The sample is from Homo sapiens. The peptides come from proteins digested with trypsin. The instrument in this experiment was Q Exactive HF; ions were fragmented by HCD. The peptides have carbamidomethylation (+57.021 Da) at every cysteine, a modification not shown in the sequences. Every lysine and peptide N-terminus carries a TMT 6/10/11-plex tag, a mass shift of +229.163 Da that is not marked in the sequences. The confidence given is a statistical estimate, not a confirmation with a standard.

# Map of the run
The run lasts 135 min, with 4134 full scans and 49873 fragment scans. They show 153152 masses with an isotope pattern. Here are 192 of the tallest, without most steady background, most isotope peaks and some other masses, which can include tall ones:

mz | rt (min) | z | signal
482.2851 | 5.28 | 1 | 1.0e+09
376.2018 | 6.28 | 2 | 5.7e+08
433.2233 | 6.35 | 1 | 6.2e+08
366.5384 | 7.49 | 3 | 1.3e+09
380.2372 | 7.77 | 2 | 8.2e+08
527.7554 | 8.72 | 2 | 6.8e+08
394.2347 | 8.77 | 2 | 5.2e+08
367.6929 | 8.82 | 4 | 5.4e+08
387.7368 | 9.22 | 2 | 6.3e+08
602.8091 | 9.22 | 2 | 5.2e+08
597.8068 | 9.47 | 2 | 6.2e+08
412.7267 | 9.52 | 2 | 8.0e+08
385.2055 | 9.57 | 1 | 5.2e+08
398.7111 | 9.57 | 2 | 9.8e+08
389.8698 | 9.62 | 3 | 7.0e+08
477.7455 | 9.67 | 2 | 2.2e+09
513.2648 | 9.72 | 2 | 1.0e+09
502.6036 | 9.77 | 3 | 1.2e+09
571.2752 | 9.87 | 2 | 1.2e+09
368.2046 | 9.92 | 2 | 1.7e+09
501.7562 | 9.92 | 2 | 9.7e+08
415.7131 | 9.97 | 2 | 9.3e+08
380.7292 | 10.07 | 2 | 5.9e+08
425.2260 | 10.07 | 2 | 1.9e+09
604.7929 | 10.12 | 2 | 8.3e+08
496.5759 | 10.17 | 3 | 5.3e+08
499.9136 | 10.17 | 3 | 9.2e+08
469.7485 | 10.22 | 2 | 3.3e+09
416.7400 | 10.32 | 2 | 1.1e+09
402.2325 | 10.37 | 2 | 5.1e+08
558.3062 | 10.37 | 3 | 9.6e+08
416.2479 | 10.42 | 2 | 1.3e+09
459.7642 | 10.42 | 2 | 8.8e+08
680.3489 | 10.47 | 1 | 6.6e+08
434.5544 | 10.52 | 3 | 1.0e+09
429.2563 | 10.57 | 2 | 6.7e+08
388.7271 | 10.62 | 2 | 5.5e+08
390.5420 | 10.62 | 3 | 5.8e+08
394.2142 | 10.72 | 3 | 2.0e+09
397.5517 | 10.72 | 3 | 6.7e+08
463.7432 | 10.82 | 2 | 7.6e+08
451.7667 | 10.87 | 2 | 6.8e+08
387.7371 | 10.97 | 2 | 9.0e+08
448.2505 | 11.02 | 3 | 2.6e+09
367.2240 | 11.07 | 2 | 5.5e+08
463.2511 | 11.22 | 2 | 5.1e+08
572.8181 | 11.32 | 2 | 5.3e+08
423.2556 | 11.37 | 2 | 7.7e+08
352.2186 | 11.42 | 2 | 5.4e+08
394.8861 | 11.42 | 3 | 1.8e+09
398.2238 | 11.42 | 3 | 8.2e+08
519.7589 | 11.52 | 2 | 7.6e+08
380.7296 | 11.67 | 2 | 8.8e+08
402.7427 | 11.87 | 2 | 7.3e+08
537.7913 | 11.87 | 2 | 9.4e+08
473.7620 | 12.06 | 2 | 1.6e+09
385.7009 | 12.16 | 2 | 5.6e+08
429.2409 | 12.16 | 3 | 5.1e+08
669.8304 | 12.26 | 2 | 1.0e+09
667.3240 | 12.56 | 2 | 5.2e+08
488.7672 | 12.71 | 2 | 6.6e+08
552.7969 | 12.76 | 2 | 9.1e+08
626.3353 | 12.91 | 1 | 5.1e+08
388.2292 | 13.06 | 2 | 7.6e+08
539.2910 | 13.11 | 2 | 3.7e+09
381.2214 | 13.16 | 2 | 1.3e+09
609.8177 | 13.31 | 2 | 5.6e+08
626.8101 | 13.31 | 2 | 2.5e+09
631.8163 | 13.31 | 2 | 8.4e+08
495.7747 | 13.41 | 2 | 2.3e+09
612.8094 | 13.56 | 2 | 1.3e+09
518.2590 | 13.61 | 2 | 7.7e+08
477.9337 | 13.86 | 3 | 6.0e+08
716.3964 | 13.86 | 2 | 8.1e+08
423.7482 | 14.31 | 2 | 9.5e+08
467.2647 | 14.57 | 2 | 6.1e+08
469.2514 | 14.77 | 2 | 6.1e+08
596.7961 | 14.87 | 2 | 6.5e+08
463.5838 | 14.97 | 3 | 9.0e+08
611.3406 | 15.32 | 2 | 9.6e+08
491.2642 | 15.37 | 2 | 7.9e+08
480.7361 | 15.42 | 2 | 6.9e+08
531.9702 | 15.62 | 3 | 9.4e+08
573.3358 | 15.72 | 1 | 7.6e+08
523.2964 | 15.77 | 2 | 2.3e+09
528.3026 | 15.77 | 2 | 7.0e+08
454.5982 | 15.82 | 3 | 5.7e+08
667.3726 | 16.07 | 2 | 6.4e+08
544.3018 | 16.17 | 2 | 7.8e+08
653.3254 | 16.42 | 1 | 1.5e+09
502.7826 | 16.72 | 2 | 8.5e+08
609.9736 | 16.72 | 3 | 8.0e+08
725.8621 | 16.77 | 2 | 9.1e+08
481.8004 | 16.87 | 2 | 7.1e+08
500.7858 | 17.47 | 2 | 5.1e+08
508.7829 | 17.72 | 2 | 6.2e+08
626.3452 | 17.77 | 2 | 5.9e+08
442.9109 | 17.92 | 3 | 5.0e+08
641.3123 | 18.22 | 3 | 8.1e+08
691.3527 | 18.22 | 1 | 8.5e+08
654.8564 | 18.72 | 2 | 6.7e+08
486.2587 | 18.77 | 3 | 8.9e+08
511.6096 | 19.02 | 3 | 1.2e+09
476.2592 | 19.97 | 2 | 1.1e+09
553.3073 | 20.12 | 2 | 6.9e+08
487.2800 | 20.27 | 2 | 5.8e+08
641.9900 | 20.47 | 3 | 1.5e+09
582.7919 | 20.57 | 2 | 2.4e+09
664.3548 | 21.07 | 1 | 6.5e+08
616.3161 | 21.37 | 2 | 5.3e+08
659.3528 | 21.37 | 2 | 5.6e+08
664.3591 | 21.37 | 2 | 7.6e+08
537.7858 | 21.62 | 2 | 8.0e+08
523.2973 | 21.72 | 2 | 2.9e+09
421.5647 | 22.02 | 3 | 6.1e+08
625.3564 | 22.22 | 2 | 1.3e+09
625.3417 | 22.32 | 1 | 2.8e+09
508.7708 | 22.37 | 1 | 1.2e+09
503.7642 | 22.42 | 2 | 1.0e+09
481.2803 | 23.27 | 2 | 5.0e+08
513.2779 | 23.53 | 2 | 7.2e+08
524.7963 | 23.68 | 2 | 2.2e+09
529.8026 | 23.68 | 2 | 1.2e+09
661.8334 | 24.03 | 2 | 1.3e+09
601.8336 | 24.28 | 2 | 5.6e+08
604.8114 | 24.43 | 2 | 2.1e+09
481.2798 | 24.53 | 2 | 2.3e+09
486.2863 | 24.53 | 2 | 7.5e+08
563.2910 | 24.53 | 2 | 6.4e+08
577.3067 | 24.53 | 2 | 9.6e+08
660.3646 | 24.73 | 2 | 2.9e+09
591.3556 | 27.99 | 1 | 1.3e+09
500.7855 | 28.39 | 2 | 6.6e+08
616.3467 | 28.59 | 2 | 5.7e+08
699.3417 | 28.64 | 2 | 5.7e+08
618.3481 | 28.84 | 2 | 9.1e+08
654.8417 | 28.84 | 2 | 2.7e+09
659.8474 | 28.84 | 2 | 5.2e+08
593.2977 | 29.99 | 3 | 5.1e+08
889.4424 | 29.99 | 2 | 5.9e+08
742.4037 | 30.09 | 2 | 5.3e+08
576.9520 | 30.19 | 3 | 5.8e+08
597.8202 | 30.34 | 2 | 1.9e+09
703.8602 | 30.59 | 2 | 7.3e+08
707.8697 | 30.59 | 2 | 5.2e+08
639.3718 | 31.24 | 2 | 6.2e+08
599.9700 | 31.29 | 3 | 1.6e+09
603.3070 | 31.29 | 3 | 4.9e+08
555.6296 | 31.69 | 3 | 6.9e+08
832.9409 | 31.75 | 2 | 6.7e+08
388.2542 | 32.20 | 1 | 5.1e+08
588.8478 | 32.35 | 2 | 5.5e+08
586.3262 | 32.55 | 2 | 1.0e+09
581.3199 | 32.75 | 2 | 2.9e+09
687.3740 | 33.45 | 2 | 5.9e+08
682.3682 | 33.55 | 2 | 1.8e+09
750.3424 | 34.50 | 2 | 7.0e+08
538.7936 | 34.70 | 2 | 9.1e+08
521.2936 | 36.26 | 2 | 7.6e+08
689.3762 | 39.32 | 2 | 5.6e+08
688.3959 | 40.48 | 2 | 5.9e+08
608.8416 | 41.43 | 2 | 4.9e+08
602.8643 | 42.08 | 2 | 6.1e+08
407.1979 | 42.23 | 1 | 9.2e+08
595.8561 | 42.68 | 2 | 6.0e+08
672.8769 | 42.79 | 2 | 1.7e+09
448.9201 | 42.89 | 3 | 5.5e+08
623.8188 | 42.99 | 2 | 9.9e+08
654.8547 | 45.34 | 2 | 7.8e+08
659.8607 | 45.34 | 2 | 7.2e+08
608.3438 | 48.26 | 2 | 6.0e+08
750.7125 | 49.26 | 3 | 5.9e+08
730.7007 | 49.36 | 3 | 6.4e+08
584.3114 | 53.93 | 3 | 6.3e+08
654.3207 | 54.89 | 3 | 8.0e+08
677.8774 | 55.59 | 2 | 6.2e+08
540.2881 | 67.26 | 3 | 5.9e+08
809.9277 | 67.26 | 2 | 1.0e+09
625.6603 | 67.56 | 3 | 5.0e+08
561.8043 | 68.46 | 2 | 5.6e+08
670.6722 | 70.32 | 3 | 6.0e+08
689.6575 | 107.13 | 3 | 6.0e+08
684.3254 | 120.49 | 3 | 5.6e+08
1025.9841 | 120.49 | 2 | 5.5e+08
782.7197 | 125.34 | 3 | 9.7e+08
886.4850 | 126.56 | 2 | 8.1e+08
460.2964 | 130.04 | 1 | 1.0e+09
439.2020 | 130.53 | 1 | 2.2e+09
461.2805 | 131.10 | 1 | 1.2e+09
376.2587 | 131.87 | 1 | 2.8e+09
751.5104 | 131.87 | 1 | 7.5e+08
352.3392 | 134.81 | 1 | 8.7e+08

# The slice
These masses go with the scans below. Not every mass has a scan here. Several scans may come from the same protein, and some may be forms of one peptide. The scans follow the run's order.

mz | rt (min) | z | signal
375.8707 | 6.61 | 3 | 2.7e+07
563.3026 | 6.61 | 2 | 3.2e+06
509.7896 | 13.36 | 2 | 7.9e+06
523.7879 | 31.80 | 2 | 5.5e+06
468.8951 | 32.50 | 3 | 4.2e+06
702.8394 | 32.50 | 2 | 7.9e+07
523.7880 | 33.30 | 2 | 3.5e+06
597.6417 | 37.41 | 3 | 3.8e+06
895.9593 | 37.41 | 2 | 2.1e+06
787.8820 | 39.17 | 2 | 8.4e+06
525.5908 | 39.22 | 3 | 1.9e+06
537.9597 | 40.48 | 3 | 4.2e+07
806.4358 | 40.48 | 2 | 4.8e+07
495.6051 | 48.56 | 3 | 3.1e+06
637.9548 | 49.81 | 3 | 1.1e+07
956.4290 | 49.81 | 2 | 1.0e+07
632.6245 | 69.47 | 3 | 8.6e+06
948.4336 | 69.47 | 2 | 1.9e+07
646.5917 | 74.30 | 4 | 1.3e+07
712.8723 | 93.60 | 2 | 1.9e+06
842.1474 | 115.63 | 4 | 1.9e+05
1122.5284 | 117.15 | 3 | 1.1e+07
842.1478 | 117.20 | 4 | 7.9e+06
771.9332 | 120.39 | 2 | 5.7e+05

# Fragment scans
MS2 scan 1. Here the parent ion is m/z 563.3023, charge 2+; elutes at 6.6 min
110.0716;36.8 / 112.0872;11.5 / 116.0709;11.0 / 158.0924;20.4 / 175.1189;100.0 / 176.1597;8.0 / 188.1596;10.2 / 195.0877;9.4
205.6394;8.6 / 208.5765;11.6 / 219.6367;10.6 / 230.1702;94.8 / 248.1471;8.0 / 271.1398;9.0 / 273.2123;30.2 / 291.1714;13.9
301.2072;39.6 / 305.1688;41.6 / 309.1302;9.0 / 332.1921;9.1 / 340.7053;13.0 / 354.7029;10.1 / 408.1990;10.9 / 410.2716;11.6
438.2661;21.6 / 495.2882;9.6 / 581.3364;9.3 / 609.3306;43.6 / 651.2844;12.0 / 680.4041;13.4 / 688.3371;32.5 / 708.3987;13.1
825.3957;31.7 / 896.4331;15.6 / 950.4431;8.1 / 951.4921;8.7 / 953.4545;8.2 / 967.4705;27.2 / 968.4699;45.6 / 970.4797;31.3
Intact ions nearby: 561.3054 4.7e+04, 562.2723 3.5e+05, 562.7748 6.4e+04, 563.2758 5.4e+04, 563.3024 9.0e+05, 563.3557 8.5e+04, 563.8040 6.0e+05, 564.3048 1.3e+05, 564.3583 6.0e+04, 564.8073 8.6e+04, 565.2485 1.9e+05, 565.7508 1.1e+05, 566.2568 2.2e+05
Peak annotations: 175.1189 y1 +R, 688.3371 y6, 825.3957 y7 +H, 301.2072 b1 +A, 438.2661 b2 +H, 495.2882 b3 +G, 609.3306 b4 +N, 305.1688 b4^2, 708.3987 b5 +V, 354.7029 b5^2, 951.4921 b7 +QD, 158.0924 y1-NH3, 273.2123 a1, 410.2716 a2, 581.3364 a4, 680.4041 a5, 195.0877 int(HG), 271.1398 int(GNV), 309.1302 int(HGN), 408.1990 int(HGNV), 110.0716 Imm-H, 112.0872 Imm-R-NH3, 230.1702 whole tag
Candidate: AHGNVQDR (0.99)

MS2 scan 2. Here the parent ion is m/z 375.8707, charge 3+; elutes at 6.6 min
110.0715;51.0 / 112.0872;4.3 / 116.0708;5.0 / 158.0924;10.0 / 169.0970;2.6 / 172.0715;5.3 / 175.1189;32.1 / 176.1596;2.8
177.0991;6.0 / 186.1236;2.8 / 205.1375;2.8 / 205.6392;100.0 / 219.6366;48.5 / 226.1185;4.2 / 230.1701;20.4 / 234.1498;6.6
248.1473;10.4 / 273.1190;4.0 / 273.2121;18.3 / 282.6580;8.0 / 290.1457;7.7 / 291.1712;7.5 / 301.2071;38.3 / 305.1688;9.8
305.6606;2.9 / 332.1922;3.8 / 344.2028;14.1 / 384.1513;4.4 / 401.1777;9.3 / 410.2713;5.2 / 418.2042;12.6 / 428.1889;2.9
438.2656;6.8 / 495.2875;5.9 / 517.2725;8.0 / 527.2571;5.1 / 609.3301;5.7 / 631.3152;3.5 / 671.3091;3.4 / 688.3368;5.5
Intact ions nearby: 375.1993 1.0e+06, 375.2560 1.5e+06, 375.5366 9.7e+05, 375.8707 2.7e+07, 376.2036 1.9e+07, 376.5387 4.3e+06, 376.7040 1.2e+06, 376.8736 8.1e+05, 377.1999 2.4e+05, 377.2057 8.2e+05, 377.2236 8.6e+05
The same neutral mass as scan 1, in a different charge state and at about the same time. Recurring here: scan 1's b1, b2, b3, b4, b4^2, y1 and y6.
Peak annotations: 175.1189 y1 +R, 290.1457 y2 +D, 418.2042 y3 +Q, 517.2725 y4 +V, 631.3152 y5 +N, 688.3368 y6 +G, 301.2071 b1 +A, 438.2656 b2 +H, 219.6366 b2^2, 495.2875 b3 +G, 248.1473 b3^2, 609.3301 b4 +N, 305.1688 b4^2, 158.0924 y1-NH3, 273.1190 y2-NH3, 401.1777 y3-NH3, 671.3091 y6-NH3, 273.2121 a1, 410.2713 a2, 172.0715 int(GN), 110.0715 Imm-H, 112.0872 Imm-R-NH3, 230.1701 whole tag
Candidate: AHGNVQDR (0.99)

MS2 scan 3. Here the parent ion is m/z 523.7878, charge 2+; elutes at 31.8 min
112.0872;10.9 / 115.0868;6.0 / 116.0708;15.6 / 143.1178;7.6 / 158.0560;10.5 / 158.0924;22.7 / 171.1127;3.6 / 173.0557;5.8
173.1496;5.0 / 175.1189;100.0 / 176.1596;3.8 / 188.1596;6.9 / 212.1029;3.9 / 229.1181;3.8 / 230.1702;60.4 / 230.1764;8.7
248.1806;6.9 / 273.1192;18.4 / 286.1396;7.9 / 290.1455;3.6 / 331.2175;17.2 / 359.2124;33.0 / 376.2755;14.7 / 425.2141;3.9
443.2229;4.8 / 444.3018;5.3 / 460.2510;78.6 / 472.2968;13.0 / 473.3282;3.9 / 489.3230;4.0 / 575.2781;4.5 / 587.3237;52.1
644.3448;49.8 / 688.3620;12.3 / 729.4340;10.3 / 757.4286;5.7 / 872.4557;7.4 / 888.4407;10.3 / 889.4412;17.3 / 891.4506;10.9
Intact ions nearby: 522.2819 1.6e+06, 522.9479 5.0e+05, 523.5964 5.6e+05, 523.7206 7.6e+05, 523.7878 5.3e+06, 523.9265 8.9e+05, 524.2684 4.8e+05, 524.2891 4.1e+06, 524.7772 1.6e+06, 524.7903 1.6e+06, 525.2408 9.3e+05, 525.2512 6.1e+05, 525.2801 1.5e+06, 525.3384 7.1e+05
Peak annotations: 175.1189 y1 +R, 290.1455 y2 +D, 460.2510 y4 +GI, 575.2781 y5 +D, 688.3620 y6 +L, 359.2124 b1 +E, 472.2968 b2 +L, 587.3237 b3 +D, 644.3448 b4 +G, 757.4286 b5 +I, 872.4557 b6 +D, 158.0924 y1-NH3, 273.1192 y2-NH3, 443.2229 y4-NH3, 331.2175 a1, 444.3018 a2, 729.4340 a5, 143.1178 int(GI-CO), 171.1127 int(GI), 173.0557 int(DG), 229.1181 int(LD), 286.1396 int(LDG), 112.0872 Imm-R-NH3, 230.1702 whole tag
Candidate: ELDGIDR (0.99)

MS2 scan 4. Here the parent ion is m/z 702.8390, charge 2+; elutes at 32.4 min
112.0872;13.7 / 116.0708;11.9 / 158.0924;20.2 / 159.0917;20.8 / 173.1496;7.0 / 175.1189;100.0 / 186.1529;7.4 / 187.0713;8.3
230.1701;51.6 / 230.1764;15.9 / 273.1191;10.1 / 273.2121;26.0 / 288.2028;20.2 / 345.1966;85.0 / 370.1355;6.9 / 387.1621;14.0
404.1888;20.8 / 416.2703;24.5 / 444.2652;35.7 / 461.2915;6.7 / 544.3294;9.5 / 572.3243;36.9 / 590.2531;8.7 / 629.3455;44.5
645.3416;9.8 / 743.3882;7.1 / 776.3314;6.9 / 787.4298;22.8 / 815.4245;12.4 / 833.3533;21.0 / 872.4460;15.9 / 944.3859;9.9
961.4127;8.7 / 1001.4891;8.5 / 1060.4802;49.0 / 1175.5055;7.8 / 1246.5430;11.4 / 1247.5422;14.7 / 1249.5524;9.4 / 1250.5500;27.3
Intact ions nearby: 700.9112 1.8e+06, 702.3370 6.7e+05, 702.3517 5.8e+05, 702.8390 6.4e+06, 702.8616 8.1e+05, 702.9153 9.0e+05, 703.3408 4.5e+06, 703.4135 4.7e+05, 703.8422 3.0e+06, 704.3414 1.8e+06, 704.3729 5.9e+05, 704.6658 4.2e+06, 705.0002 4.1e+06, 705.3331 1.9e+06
Peak annotations: 175.1189 y1 +R, 404.1888 y3 +ND, 590.2531 y5 +GE, 776.3314 y6 +W, 833.3533 y7 +G, 961.4127 y8 +Q, 1060.4802 y9 +V, 345.1966 b1 +D, 444.2652 b2 +V, 572.3243 b3 +Q, 629.3455 b4 +G, 815.4245 b5 +W, 872.4460 b6 +G, 1001.4891 b7 +E, 158.0924 y1-NH3, 273.1191 y2-NH3, 387.1621 y3-NH3, 944.3859 y8-NH3, 416.2703 a2, 544.3294 a3, 787.4298 a5, 187.0713 int(GE), 112.0872 Imm-R-NH3, 159.0917 Imm-W, 230.1701 whole tag
Candidate: DVQGWGENDR (0.99)

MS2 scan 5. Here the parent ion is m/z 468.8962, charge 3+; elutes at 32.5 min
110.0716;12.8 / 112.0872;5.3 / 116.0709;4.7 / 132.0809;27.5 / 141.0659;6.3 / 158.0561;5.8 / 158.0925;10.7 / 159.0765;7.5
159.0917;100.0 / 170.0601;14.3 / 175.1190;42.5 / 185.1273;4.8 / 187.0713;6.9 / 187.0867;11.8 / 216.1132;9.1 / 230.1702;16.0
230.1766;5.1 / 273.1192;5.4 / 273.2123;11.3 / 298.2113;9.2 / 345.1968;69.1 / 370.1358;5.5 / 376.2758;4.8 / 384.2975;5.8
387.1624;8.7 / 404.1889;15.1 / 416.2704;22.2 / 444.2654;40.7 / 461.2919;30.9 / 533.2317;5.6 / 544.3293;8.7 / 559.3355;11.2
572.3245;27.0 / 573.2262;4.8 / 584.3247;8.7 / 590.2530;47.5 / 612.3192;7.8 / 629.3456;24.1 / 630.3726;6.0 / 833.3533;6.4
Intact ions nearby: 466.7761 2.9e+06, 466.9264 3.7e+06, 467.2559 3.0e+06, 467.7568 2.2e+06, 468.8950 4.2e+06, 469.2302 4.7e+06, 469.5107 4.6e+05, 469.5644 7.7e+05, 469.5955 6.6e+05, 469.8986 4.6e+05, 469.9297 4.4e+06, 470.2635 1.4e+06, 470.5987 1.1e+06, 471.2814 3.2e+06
Same neutral mass as scan 4, at another charge and at about the same time. The peaks in common include scan 4's b1, b2, b3, b4, y1, y3, y5 and y7.
Peak annotations: 175.1190 y1 +R, 404.1889 y3 +ND, 533.2317 y4 +E, 590.2530 y5 +G, 833.3533 y7 +GW, 345.1968 b1 +D, 444.2654 b2 +V, 572.3245 b3 +Q, 629.3456 b4 +G, 158.0925 y1-NH3, 273.1192 y2-NH3, 387.1624 y3-NH3, 573.2262 y5-NH3, 612.3192 b4-NH3, 416.2704 a2, 544.3293 a3, 159.0765 int(GE-CO), 187.0713 int(GE), 112.0872 Imm-R-NH3, 159.0917 Imm-W, 230.1702 whole tag
Candidate: DVQGWGENDR (0.99)

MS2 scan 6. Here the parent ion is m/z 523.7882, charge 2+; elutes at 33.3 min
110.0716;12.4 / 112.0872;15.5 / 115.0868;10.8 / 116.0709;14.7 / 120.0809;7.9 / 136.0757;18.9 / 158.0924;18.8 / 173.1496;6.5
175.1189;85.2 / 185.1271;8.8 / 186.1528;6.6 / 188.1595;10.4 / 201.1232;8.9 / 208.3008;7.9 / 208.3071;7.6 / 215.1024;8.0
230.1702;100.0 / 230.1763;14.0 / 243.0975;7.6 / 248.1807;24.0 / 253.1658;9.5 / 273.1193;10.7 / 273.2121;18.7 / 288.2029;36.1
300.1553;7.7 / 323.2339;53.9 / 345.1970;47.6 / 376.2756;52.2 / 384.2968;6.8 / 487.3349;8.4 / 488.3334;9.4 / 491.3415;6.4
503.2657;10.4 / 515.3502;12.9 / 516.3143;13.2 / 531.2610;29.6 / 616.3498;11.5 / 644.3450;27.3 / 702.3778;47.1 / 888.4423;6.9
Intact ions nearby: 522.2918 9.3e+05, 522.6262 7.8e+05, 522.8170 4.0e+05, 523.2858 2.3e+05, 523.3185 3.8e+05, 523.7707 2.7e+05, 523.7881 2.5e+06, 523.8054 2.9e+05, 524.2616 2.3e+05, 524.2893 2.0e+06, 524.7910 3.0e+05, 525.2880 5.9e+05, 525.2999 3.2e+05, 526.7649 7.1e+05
Peak annotations: 175.1189 y1 +R, 644.3450 b4, 158.0924 y1-NH3, 273.1193 y2-NH3, 616.3498 a4, 112.0872 Imm-R-NH3, 230.1702 whole tag
Candidate: PSETIDR (0.55)

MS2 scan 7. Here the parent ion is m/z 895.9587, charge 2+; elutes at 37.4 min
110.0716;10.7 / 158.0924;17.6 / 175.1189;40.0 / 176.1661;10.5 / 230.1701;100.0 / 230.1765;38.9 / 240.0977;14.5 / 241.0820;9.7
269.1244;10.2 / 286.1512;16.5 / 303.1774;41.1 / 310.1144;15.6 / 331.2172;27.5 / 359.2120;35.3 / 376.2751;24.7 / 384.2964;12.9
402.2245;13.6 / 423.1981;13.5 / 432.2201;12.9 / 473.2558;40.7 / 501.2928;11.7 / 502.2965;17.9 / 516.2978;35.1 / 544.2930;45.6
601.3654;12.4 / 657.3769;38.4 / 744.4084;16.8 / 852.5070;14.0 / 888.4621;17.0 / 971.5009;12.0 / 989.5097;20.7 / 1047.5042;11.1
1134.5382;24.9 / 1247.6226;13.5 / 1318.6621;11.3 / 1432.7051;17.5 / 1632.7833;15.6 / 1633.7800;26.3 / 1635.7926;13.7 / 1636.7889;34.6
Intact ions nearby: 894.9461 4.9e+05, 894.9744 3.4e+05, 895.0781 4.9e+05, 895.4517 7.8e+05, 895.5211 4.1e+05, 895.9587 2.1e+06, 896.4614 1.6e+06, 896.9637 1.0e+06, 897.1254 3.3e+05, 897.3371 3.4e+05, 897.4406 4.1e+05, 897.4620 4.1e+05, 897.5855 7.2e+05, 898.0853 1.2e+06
Peak annotations: 175.1189 y1 +R, 303.1774 y2 +Q, 432.2201 y3 +E, 1047.5042 y9, 1134.5382 y10 +S, 1247.6226 y11 +L, 1318.6621 y12 +A, 1432.7051 y13 +N, 359.2120 b1 +E, 473.2558 b2 +N, 544.2930 b3 +A, 657.3769 b4 +L, 744.4084 b5 +S, 888.4621 b7 +SG, 989.5097 b8 +T, 158.0924 y1-NH3, 286.1512 y2-NH3, 971.5009 b8-H2O, 331.2172 a1, 516.2978 a3, 230.1701 whole tag
Candidate: ENALSSGTLQEEQR (0.99)

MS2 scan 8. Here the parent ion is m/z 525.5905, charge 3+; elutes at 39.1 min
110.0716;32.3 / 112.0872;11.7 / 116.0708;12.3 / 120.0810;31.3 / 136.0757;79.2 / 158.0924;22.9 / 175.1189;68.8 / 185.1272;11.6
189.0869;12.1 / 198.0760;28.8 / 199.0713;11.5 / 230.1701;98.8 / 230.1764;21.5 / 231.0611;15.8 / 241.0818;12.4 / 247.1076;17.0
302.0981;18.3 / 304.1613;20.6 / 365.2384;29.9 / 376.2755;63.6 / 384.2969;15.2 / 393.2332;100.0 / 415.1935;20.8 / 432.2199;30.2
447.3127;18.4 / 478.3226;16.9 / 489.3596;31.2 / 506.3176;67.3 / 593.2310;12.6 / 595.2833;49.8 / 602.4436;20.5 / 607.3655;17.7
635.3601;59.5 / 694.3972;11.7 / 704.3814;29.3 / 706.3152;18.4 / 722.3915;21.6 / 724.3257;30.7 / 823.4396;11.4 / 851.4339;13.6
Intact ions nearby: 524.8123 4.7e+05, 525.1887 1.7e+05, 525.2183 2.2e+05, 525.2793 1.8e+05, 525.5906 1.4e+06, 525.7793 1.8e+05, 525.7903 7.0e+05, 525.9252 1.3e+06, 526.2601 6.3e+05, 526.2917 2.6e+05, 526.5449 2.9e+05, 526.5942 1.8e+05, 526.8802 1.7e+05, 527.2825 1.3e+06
Peak annotations: 175.1189 y1 +R, 304.1613 y2 +E, 432.2199 y3 +Q, 595.2833 y4 +Y, 724.3257 y5 +E, 393.2332 b1 +Y, 506.3176 b2 +L, 635.3601 b3 +E, 722.3915 b4 +S, 851.4339 b5 +E, 158.0924 y1-NH3, 415.1935 y3-NH3, 706.3152 y5-H2O, 704.3814 b4-H2O, 365.2384 a1, 478.3226 a2, 607.3655 a3, 694.3972 a4, 823.4396 a5, 112.0872 Imm-R-NH3, 136.0757 Imm-Y, 230.1701 whole tag
Candidate: YLESEEYQER (0.99)

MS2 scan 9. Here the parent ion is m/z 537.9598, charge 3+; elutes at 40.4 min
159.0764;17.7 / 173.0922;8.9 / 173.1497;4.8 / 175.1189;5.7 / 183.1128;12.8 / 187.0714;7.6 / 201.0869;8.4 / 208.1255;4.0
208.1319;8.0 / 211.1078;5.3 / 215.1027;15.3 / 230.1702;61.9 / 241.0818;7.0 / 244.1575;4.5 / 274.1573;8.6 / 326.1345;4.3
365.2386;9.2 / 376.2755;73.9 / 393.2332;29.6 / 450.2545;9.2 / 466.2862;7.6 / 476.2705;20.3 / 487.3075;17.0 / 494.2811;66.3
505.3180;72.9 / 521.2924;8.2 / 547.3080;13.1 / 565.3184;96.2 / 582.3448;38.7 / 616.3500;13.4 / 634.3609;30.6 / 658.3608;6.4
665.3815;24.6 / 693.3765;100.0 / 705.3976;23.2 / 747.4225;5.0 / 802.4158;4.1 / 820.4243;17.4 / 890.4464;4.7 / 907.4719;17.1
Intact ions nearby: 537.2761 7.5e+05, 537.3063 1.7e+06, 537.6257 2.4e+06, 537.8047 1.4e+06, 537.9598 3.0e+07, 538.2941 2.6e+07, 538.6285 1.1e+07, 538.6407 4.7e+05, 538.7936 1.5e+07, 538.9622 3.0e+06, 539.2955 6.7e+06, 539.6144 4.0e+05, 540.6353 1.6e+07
Peak annotations: 376.2755 y1 +K, 505.3180 y2 +E, 634.3609 y3 +E, 705.3976 y4 +A, 820.4243 y5 +D, 393.2332 b1 +Y, 494.2811 b2 +T, 565.3184 b3 +A, 693.3765 b4 +Q, 907.4719 b6 +VD, 487.3075 y2-H2O, 244.1575 y2-H2O^2, 616.3500 y3-H2O, 802.4158 y5-H2O, 476.2705 b2-H2O, 547.3080 b3-H2O, 890.4464 b6-NH3, 365.2386 a1, 466.2862 a2, 665.3815 a4, 159.0764 int(DA-CO), 173.0922 int(TA), 187.0714 int(DA), 201.0869 int(AE), 215.1027 int(VD), 230.1702 whole tag
Candidate: YTAQVDAEEK (0.99)

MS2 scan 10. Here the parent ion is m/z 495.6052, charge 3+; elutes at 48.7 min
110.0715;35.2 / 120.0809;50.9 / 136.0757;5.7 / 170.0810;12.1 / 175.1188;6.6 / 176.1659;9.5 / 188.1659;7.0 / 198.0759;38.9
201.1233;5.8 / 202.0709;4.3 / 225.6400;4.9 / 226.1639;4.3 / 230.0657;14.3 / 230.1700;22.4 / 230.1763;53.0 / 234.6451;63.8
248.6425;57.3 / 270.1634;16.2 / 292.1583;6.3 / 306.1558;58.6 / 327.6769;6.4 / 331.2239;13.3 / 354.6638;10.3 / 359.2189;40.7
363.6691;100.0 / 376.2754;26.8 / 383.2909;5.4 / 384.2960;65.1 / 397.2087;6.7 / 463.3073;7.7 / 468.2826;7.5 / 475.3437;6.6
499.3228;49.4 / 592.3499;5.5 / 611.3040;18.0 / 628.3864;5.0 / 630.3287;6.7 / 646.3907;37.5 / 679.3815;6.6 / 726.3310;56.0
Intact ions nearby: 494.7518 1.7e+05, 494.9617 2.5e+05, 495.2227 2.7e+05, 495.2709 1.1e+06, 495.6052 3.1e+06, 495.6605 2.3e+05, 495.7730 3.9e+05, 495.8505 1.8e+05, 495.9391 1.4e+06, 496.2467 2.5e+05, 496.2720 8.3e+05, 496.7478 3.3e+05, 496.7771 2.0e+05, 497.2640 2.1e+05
Peak annotations: none made
Candidate: no reliable match

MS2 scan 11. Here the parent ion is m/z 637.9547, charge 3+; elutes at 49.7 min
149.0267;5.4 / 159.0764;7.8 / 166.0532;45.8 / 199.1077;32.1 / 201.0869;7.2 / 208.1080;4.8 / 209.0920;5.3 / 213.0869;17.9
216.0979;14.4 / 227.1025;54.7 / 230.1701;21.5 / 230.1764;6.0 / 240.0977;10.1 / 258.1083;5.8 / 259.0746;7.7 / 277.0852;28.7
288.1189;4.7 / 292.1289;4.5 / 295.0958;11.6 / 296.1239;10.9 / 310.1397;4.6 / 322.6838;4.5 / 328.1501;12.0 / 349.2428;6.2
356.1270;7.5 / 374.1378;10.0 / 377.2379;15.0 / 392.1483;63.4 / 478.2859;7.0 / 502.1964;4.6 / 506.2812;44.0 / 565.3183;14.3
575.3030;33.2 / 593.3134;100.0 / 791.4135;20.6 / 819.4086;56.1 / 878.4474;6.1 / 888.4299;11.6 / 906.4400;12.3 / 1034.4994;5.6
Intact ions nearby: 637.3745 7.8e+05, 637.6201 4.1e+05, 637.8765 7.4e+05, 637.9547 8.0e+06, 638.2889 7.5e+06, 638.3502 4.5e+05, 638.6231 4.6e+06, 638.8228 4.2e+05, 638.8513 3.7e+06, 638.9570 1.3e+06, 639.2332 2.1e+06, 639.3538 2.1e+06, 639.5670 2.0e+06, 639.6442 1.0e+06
Peak annotations: 166.0532 y1 +M[Oxidation], 295.0958 y2 +E, 392.1483 y3 +P, 377.2379 b1 +F, 506.2812 b2 +E, 593.3134 b3 +S, 819.4086 b5 +PE, 906.4400 b6 +S, 1034.4994 b7 +Q, 277.0852 y2-H2O, 328.1501 y3-CH4SO, 374.1378 y3-H2O, 502.1964 y4-H2O, 575.3030 b3-H2O, 888.4299 b6-H2O, 349.2428 a1, 478.2859 a2, 565.3183 a3, 791.4135 a5, 878.4474 a6, 159.0764 int(AS), 199.1077 int(PE-CO), 201.0869 int(AE), 209.0920 int(PE-H2O), 216.0979 int(SQ), 227.1025 int(PE), 240.0977 int(EQ-H2O), 258.1083 int(EQ), 288.1189 int(SAE), 230.1701 whole tag
Candidate: FESPESQASAEQPEM[Oxidation] (0.99)

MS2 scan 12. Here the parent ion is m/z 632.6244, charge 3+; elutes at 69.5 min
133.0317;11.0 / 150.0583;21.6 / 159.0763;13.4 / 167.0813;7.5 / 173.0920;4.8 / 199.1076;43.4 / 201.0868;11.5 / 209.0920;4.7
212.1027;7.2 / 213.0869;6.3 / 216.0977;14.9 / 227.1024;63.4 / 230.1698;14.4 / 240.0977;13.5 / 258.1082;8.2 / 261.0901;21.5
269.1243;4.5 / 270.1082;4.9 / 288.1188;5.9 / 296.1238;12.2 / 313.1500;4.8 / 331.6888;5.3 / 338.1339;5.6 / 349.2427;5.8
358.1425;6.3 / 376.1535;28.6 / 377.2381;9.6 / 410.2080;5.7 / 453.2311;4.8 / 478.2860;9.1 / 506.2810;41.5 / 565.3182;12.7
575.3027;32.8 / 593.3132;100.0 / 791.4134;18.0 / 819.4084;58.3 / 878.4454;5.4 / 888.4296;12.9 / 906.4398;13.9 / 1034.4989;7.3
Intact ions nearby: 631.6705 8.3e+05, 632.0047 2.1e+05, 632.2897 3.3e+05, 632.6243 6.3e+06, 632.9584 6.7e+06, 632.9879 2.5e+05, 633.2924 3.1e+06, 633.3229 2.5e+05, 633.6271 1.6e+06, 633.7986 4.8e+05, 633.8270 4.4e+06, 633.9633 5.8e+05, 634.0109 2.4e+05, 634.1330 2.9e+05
Relative to scan 11, the neutral mass is about 15.99 Da lighter. The peaks in common include scan 11's b1, b2, b3, b5, b6 and b7. Moved by the same mass: that scan's y1 to 150.0583, y3 to 376.1535.
Peak annotations: 150.0583 y1 +M, 376.1535 y3 +PE, 377.2381 b1 +F, 506.2810 b2 +E, 593.3132 b3 +S, 819.4084 b5 +PE, 906.4398 b6 +S, 1034.4989 b7 +Q, 261.0901 y2-H2O, 358.1425 y3-H2O, 575.3027 b3-H2O, 888.4296 b6-H2O, 349.2427 a1, 478.2860 a2, 565.3182 a3, 791.4134 a5, 878.4454 a6, 159.0763 int(AS), 173.0920 int(AE-CO), 199.1076 int(PE-CO), 201.0868 int(AE), 209.0920 int(PE-H2O), 216.0977 int(SQ), 227.1024 int(PE), 240.0977 int(EQ-H2O), 258.1082 int(EQ), 270.1082 int(SAE-H2O), 288.1188 int(SAE), 230.1698 whole tag
Candidate: FESPESQASAEQPEM (0.99)

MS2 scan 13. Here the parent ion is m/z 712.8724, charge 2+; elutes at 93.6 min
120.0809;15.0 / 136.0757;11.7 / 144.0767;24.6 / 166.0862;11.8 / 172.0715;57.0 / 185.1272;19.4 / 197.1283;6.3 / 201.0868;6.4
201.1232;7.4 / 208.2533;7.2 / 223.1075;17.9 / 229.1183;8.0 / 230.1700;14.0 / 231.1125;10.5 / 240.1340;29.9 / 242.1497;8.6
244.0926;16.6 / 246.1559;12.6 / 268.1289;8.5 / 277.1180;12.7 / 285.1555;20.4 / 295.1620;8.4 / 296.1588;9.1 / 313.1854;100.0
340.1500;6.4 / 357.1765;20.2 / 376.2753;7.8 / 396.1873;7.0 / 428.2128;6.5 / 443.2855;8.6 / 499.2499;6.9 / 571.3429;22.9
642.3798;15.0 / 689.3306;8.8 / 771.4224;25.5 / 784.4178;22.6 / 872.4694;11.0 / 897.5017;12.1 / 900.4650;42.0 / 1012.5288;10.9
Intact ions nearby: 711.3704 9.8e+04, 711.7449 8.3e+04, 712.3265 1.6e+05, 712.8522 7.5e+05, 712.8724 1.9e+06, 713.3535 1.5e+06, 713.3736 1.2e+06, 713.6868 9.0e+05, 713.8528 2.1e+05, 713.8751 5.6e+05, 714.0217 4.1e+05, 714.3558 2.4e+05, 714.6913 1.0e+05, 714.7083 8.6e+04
Peak annotations: none made
Candidate: unknown

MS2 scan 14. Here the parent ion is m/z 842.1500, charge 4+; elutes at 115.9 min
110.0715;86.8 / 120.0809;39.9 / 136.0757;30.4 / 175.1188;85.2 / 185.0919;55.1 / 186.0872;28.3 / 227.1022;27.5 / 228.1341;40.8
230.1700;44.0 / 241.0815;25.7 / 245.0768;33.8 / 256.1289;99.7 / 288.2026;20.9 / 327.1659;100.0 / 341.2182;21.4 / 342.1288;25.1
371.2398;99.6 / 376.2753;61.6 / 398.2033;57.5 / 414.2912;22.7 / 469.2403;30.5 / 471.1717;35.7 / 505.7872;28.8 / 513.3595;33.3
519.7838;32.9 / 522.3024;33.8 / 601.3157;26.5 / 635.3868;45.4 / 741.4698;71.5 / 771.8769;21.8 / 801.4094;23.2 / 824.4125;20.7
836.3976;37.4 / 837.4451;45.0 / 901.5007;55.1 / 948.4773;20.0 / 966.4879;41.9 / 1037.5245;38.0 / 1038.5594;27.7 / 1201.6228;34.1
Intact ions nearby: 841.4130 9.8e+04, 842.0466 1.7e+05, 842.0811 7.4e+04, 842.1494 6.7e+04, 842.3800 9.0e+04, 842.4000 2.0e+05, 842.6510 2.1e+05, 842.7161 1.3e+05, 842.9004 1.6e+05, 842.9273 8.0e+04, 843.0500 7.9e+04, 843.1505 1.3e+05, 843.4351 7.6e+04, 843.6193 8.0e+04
Peak annotations: 175.1188 y1 +R, 288.2026 y2 +I, 522.3024 y4 +FS, 635.3868 y5 +I, 837.4451 y7 +SD, 966.4879 y8 +E, 1037.5245 y9 +A, 414.2912 b2 +AL, 513.3595 b3 +V, 741.4698 b5 +LD, 901.5007 b6 +C, 1038.5594 b7 +H, 519.7838 b7^2, 1201.6228 b8 +Y, 601.3157 b8^2, 771.8769 b11^2 +PED, 836.3976 b12^2 +E, 948.4773 y8-H2O, 186.0872 int(GQ), 227.1022 int(PE), 245.0768 int(ED), 342.1288 int(PED), 471.1717 int(PEDE), 110.0715 Imm-H, 120.0809 Imm-F, 136.0757 Imm-Y, 230.1700 whole tag
Candidate: ALVLDCHYPEDEVGQEDEAESDIFSIR (0.99)

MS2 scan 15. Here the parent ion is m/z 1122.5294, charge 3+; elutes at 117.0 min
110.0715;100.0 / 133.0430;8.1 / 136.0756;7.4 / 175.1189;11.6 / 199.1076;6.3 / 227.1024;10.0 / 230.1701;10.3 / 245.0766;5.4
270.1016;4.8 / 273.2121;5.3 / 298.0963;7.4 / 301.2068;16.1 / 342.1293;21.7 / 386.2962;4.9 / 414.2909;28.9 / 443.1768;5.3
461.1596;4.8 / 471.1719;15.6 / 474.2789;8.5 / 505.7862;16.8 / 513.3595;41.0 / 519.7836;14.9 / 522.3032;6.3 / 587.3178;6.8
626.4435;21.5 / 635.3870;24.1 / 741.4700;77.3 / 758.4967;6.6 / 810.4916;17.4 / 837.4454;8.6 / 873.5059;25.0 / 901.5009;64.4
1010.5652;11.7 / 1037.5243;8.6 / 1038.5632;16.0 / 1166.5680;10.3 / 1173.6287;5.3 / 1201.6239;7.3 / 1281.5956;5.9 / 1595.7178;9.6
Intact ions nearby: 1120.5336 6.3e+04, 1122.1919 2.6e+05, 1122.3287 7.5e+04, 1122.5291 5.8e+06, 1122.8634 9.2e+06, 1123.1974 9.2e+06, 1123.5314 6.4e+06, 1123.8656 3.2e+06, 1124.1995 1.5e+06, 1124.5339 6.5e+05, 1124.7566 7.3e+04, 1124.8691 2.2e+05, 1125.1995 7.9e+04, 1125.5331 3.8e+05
Same neutral mass as scan 14, at another charge. Shared peaks include that scan's b7, b7^2, b8, y1, y4, y5, y7 and y9.
Peak annotations: 175.1189 y1 +R, 522.3032 y4 +FSI, 635.3870 y5 +I, 837.4454 y7 +SD, 1037.5243 y9 +AE, 1166.5680 y10 +E, 1281.5956 y11 +D, 1595.7178 y14 +GQE, 301.2068 b1 +A, 414.2909 b2 +L, 513.3595 b3 +V, 626.4435 b4 +L, 741.4700 b5 +D, 901.5009 b6 +C, 1038.5632 b7 +H, 519.7836 b7^2, 1201.6239 b8 +Y, 273.2121 a1, 386.2962 a2, 873.5059 a6, 1010.5652 a7, 1173.6287 a8, 199.1076 int(PE-CO), 227.1024 int(PE), 245.0766 int(ED), 270.1016 int(CH-CO), 298.0963 int(CH), 342.1293 int(PED), 461.1596 int(CHY), 471.1719 int(PEDE), 110.0715 Imm-H, 133.0430 Imm-C(cam), 136.0756 Imm-Y, 230.1701 whole tag
Candidate: ALVLDCHYPEDEVGQEDEAESDIFSIR (0.99)

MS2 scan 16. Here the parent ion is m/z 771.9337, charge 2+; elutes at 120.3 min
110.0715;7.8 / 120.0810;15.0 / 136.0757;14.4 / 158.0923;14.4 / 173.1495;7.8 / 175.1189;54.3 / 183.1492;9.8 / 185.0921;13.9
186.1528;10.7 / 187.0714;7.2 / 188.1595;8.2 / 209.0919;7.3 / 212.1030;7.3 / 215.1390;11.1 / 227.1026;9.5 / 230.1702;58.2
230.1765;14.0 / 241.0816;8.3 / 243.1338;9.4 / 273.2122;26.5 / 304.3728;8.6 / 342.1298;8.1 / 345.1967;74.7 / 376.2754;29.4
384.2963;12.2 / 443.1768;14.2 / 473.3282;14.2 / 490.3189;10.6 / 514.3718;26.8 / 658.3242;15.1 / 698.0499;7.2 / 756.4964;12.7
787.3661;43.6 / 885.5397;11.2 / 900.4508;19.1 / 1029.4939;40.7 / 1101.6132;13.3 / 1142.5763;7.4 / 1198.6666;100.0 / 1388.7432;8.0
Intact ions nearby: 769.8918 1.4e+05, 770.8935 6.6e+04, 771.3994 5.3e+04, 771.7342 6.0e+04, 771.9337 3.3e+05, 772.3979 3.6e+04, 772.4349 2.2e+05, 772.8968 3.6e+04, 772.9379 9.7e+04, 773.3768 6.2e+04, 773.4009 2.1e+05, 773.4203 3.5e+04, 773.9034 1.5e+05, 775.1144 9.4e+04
Peak annotations: 175.1189 y1 +R, 514.3718 y4 +ILL, 756.4964 y6 +IE, 885.5397 y7 +E, 1101.6132 y9 +SE, 1198.6666 y10 +P, 345.1967 b1 +D, 658.3242 b4 +PSE, 787.3661 b5 +E, 900.4508 b6 +I, 1029.4939 b7 +E, 1142.5763 b8 +I, 158.0923 y1-NH3, 185.0921 int(PS), 215.1390 int(EI-CO), 243.1338 int(EI), 443.1768 int(PSEE), 230.1702 whole tag
Candidate: DPSEEIEILLR (0.99)

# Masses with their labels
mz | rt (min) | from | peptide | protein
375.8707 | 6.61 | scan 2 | AHGNVQDR | DDB1
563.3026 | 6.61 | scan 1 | AHGNVQDR | DDB1
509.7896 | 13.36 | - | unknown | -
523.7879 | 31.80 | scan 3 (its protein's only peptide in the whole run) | ELDGIDR | SLC3A1 (rests on one peptide)
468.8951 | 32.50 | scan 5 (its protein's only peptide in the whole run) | DVQGWGENDR | PPP1CA (or a close relative) (rests on one peptide)
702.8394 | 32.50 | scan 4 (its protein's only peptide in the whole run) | DVQGWGENDR | PPP1CA (or a close relative) (rests on one peptide)
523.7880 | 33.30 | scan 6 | PSETIDR (uncertain) | -
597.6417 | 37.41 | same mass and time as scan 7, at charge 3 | ENALSSGTLQEEQR | AKAP13
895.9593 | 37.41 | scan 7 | ENALSSGTLQEEQR | AKAP13
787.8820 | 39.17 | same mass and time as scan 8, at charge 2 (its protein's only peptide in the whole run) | YLESEEYQER | MRPS18B (rests on one peptide)
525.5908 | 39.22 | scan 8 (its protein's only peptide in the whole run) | YLESEEYQER | MRPS18B (rests on one peptide)
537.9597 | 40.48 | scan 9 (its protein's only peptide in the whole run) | YTAQVDAEEK | ATP5PD (rests on one peptide)
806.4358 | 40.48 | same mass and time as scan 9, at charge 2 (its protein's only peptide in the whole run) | YTAQVDAEEK | ATP5PD (rests on one peptide)
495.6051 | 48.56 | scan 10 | unknown | -
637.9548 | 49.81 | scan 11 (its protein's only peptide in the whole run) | FESPESQASAEQPEM[Oxidation] | VPS26A (rests on one peptide)
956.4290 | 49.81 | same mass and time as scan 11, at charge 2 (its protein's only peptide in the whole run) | FESPESQASAEQPEM[Oxidation] | VPS26A (rests on one peptide)
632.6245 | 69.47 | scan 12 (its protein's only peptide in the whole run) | FESPESQASAEQPEM | VPS26A (rests on one peptide)
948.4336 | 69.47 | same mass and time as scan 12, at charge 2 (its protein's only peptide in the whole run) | FESPESQASAEQPEM | VPS26A (rests on one peptide)
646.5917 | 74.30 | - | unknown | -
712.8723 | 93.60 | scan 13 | unknown | -
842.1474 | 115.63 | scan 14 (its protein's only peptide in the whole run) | ALVLDCHYPEDEVGQEDEAESDIFSIR | C1QBP (rests on one peptide)
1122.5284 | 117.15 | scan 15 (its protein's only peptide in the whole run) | ALVLDCHYPEDEVGQEDEAESDIFSIR | C1QBP (rests on one peptide)
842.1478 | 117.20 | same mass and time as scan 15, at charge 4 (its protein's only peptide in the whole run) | ALVLDCHYPEDEVGQEDEAESDIFSIR | C1QBP (rests on one peptide)
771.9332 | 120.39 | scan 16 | DPSEEIEILLR | RPS6KA1 (or a close relative)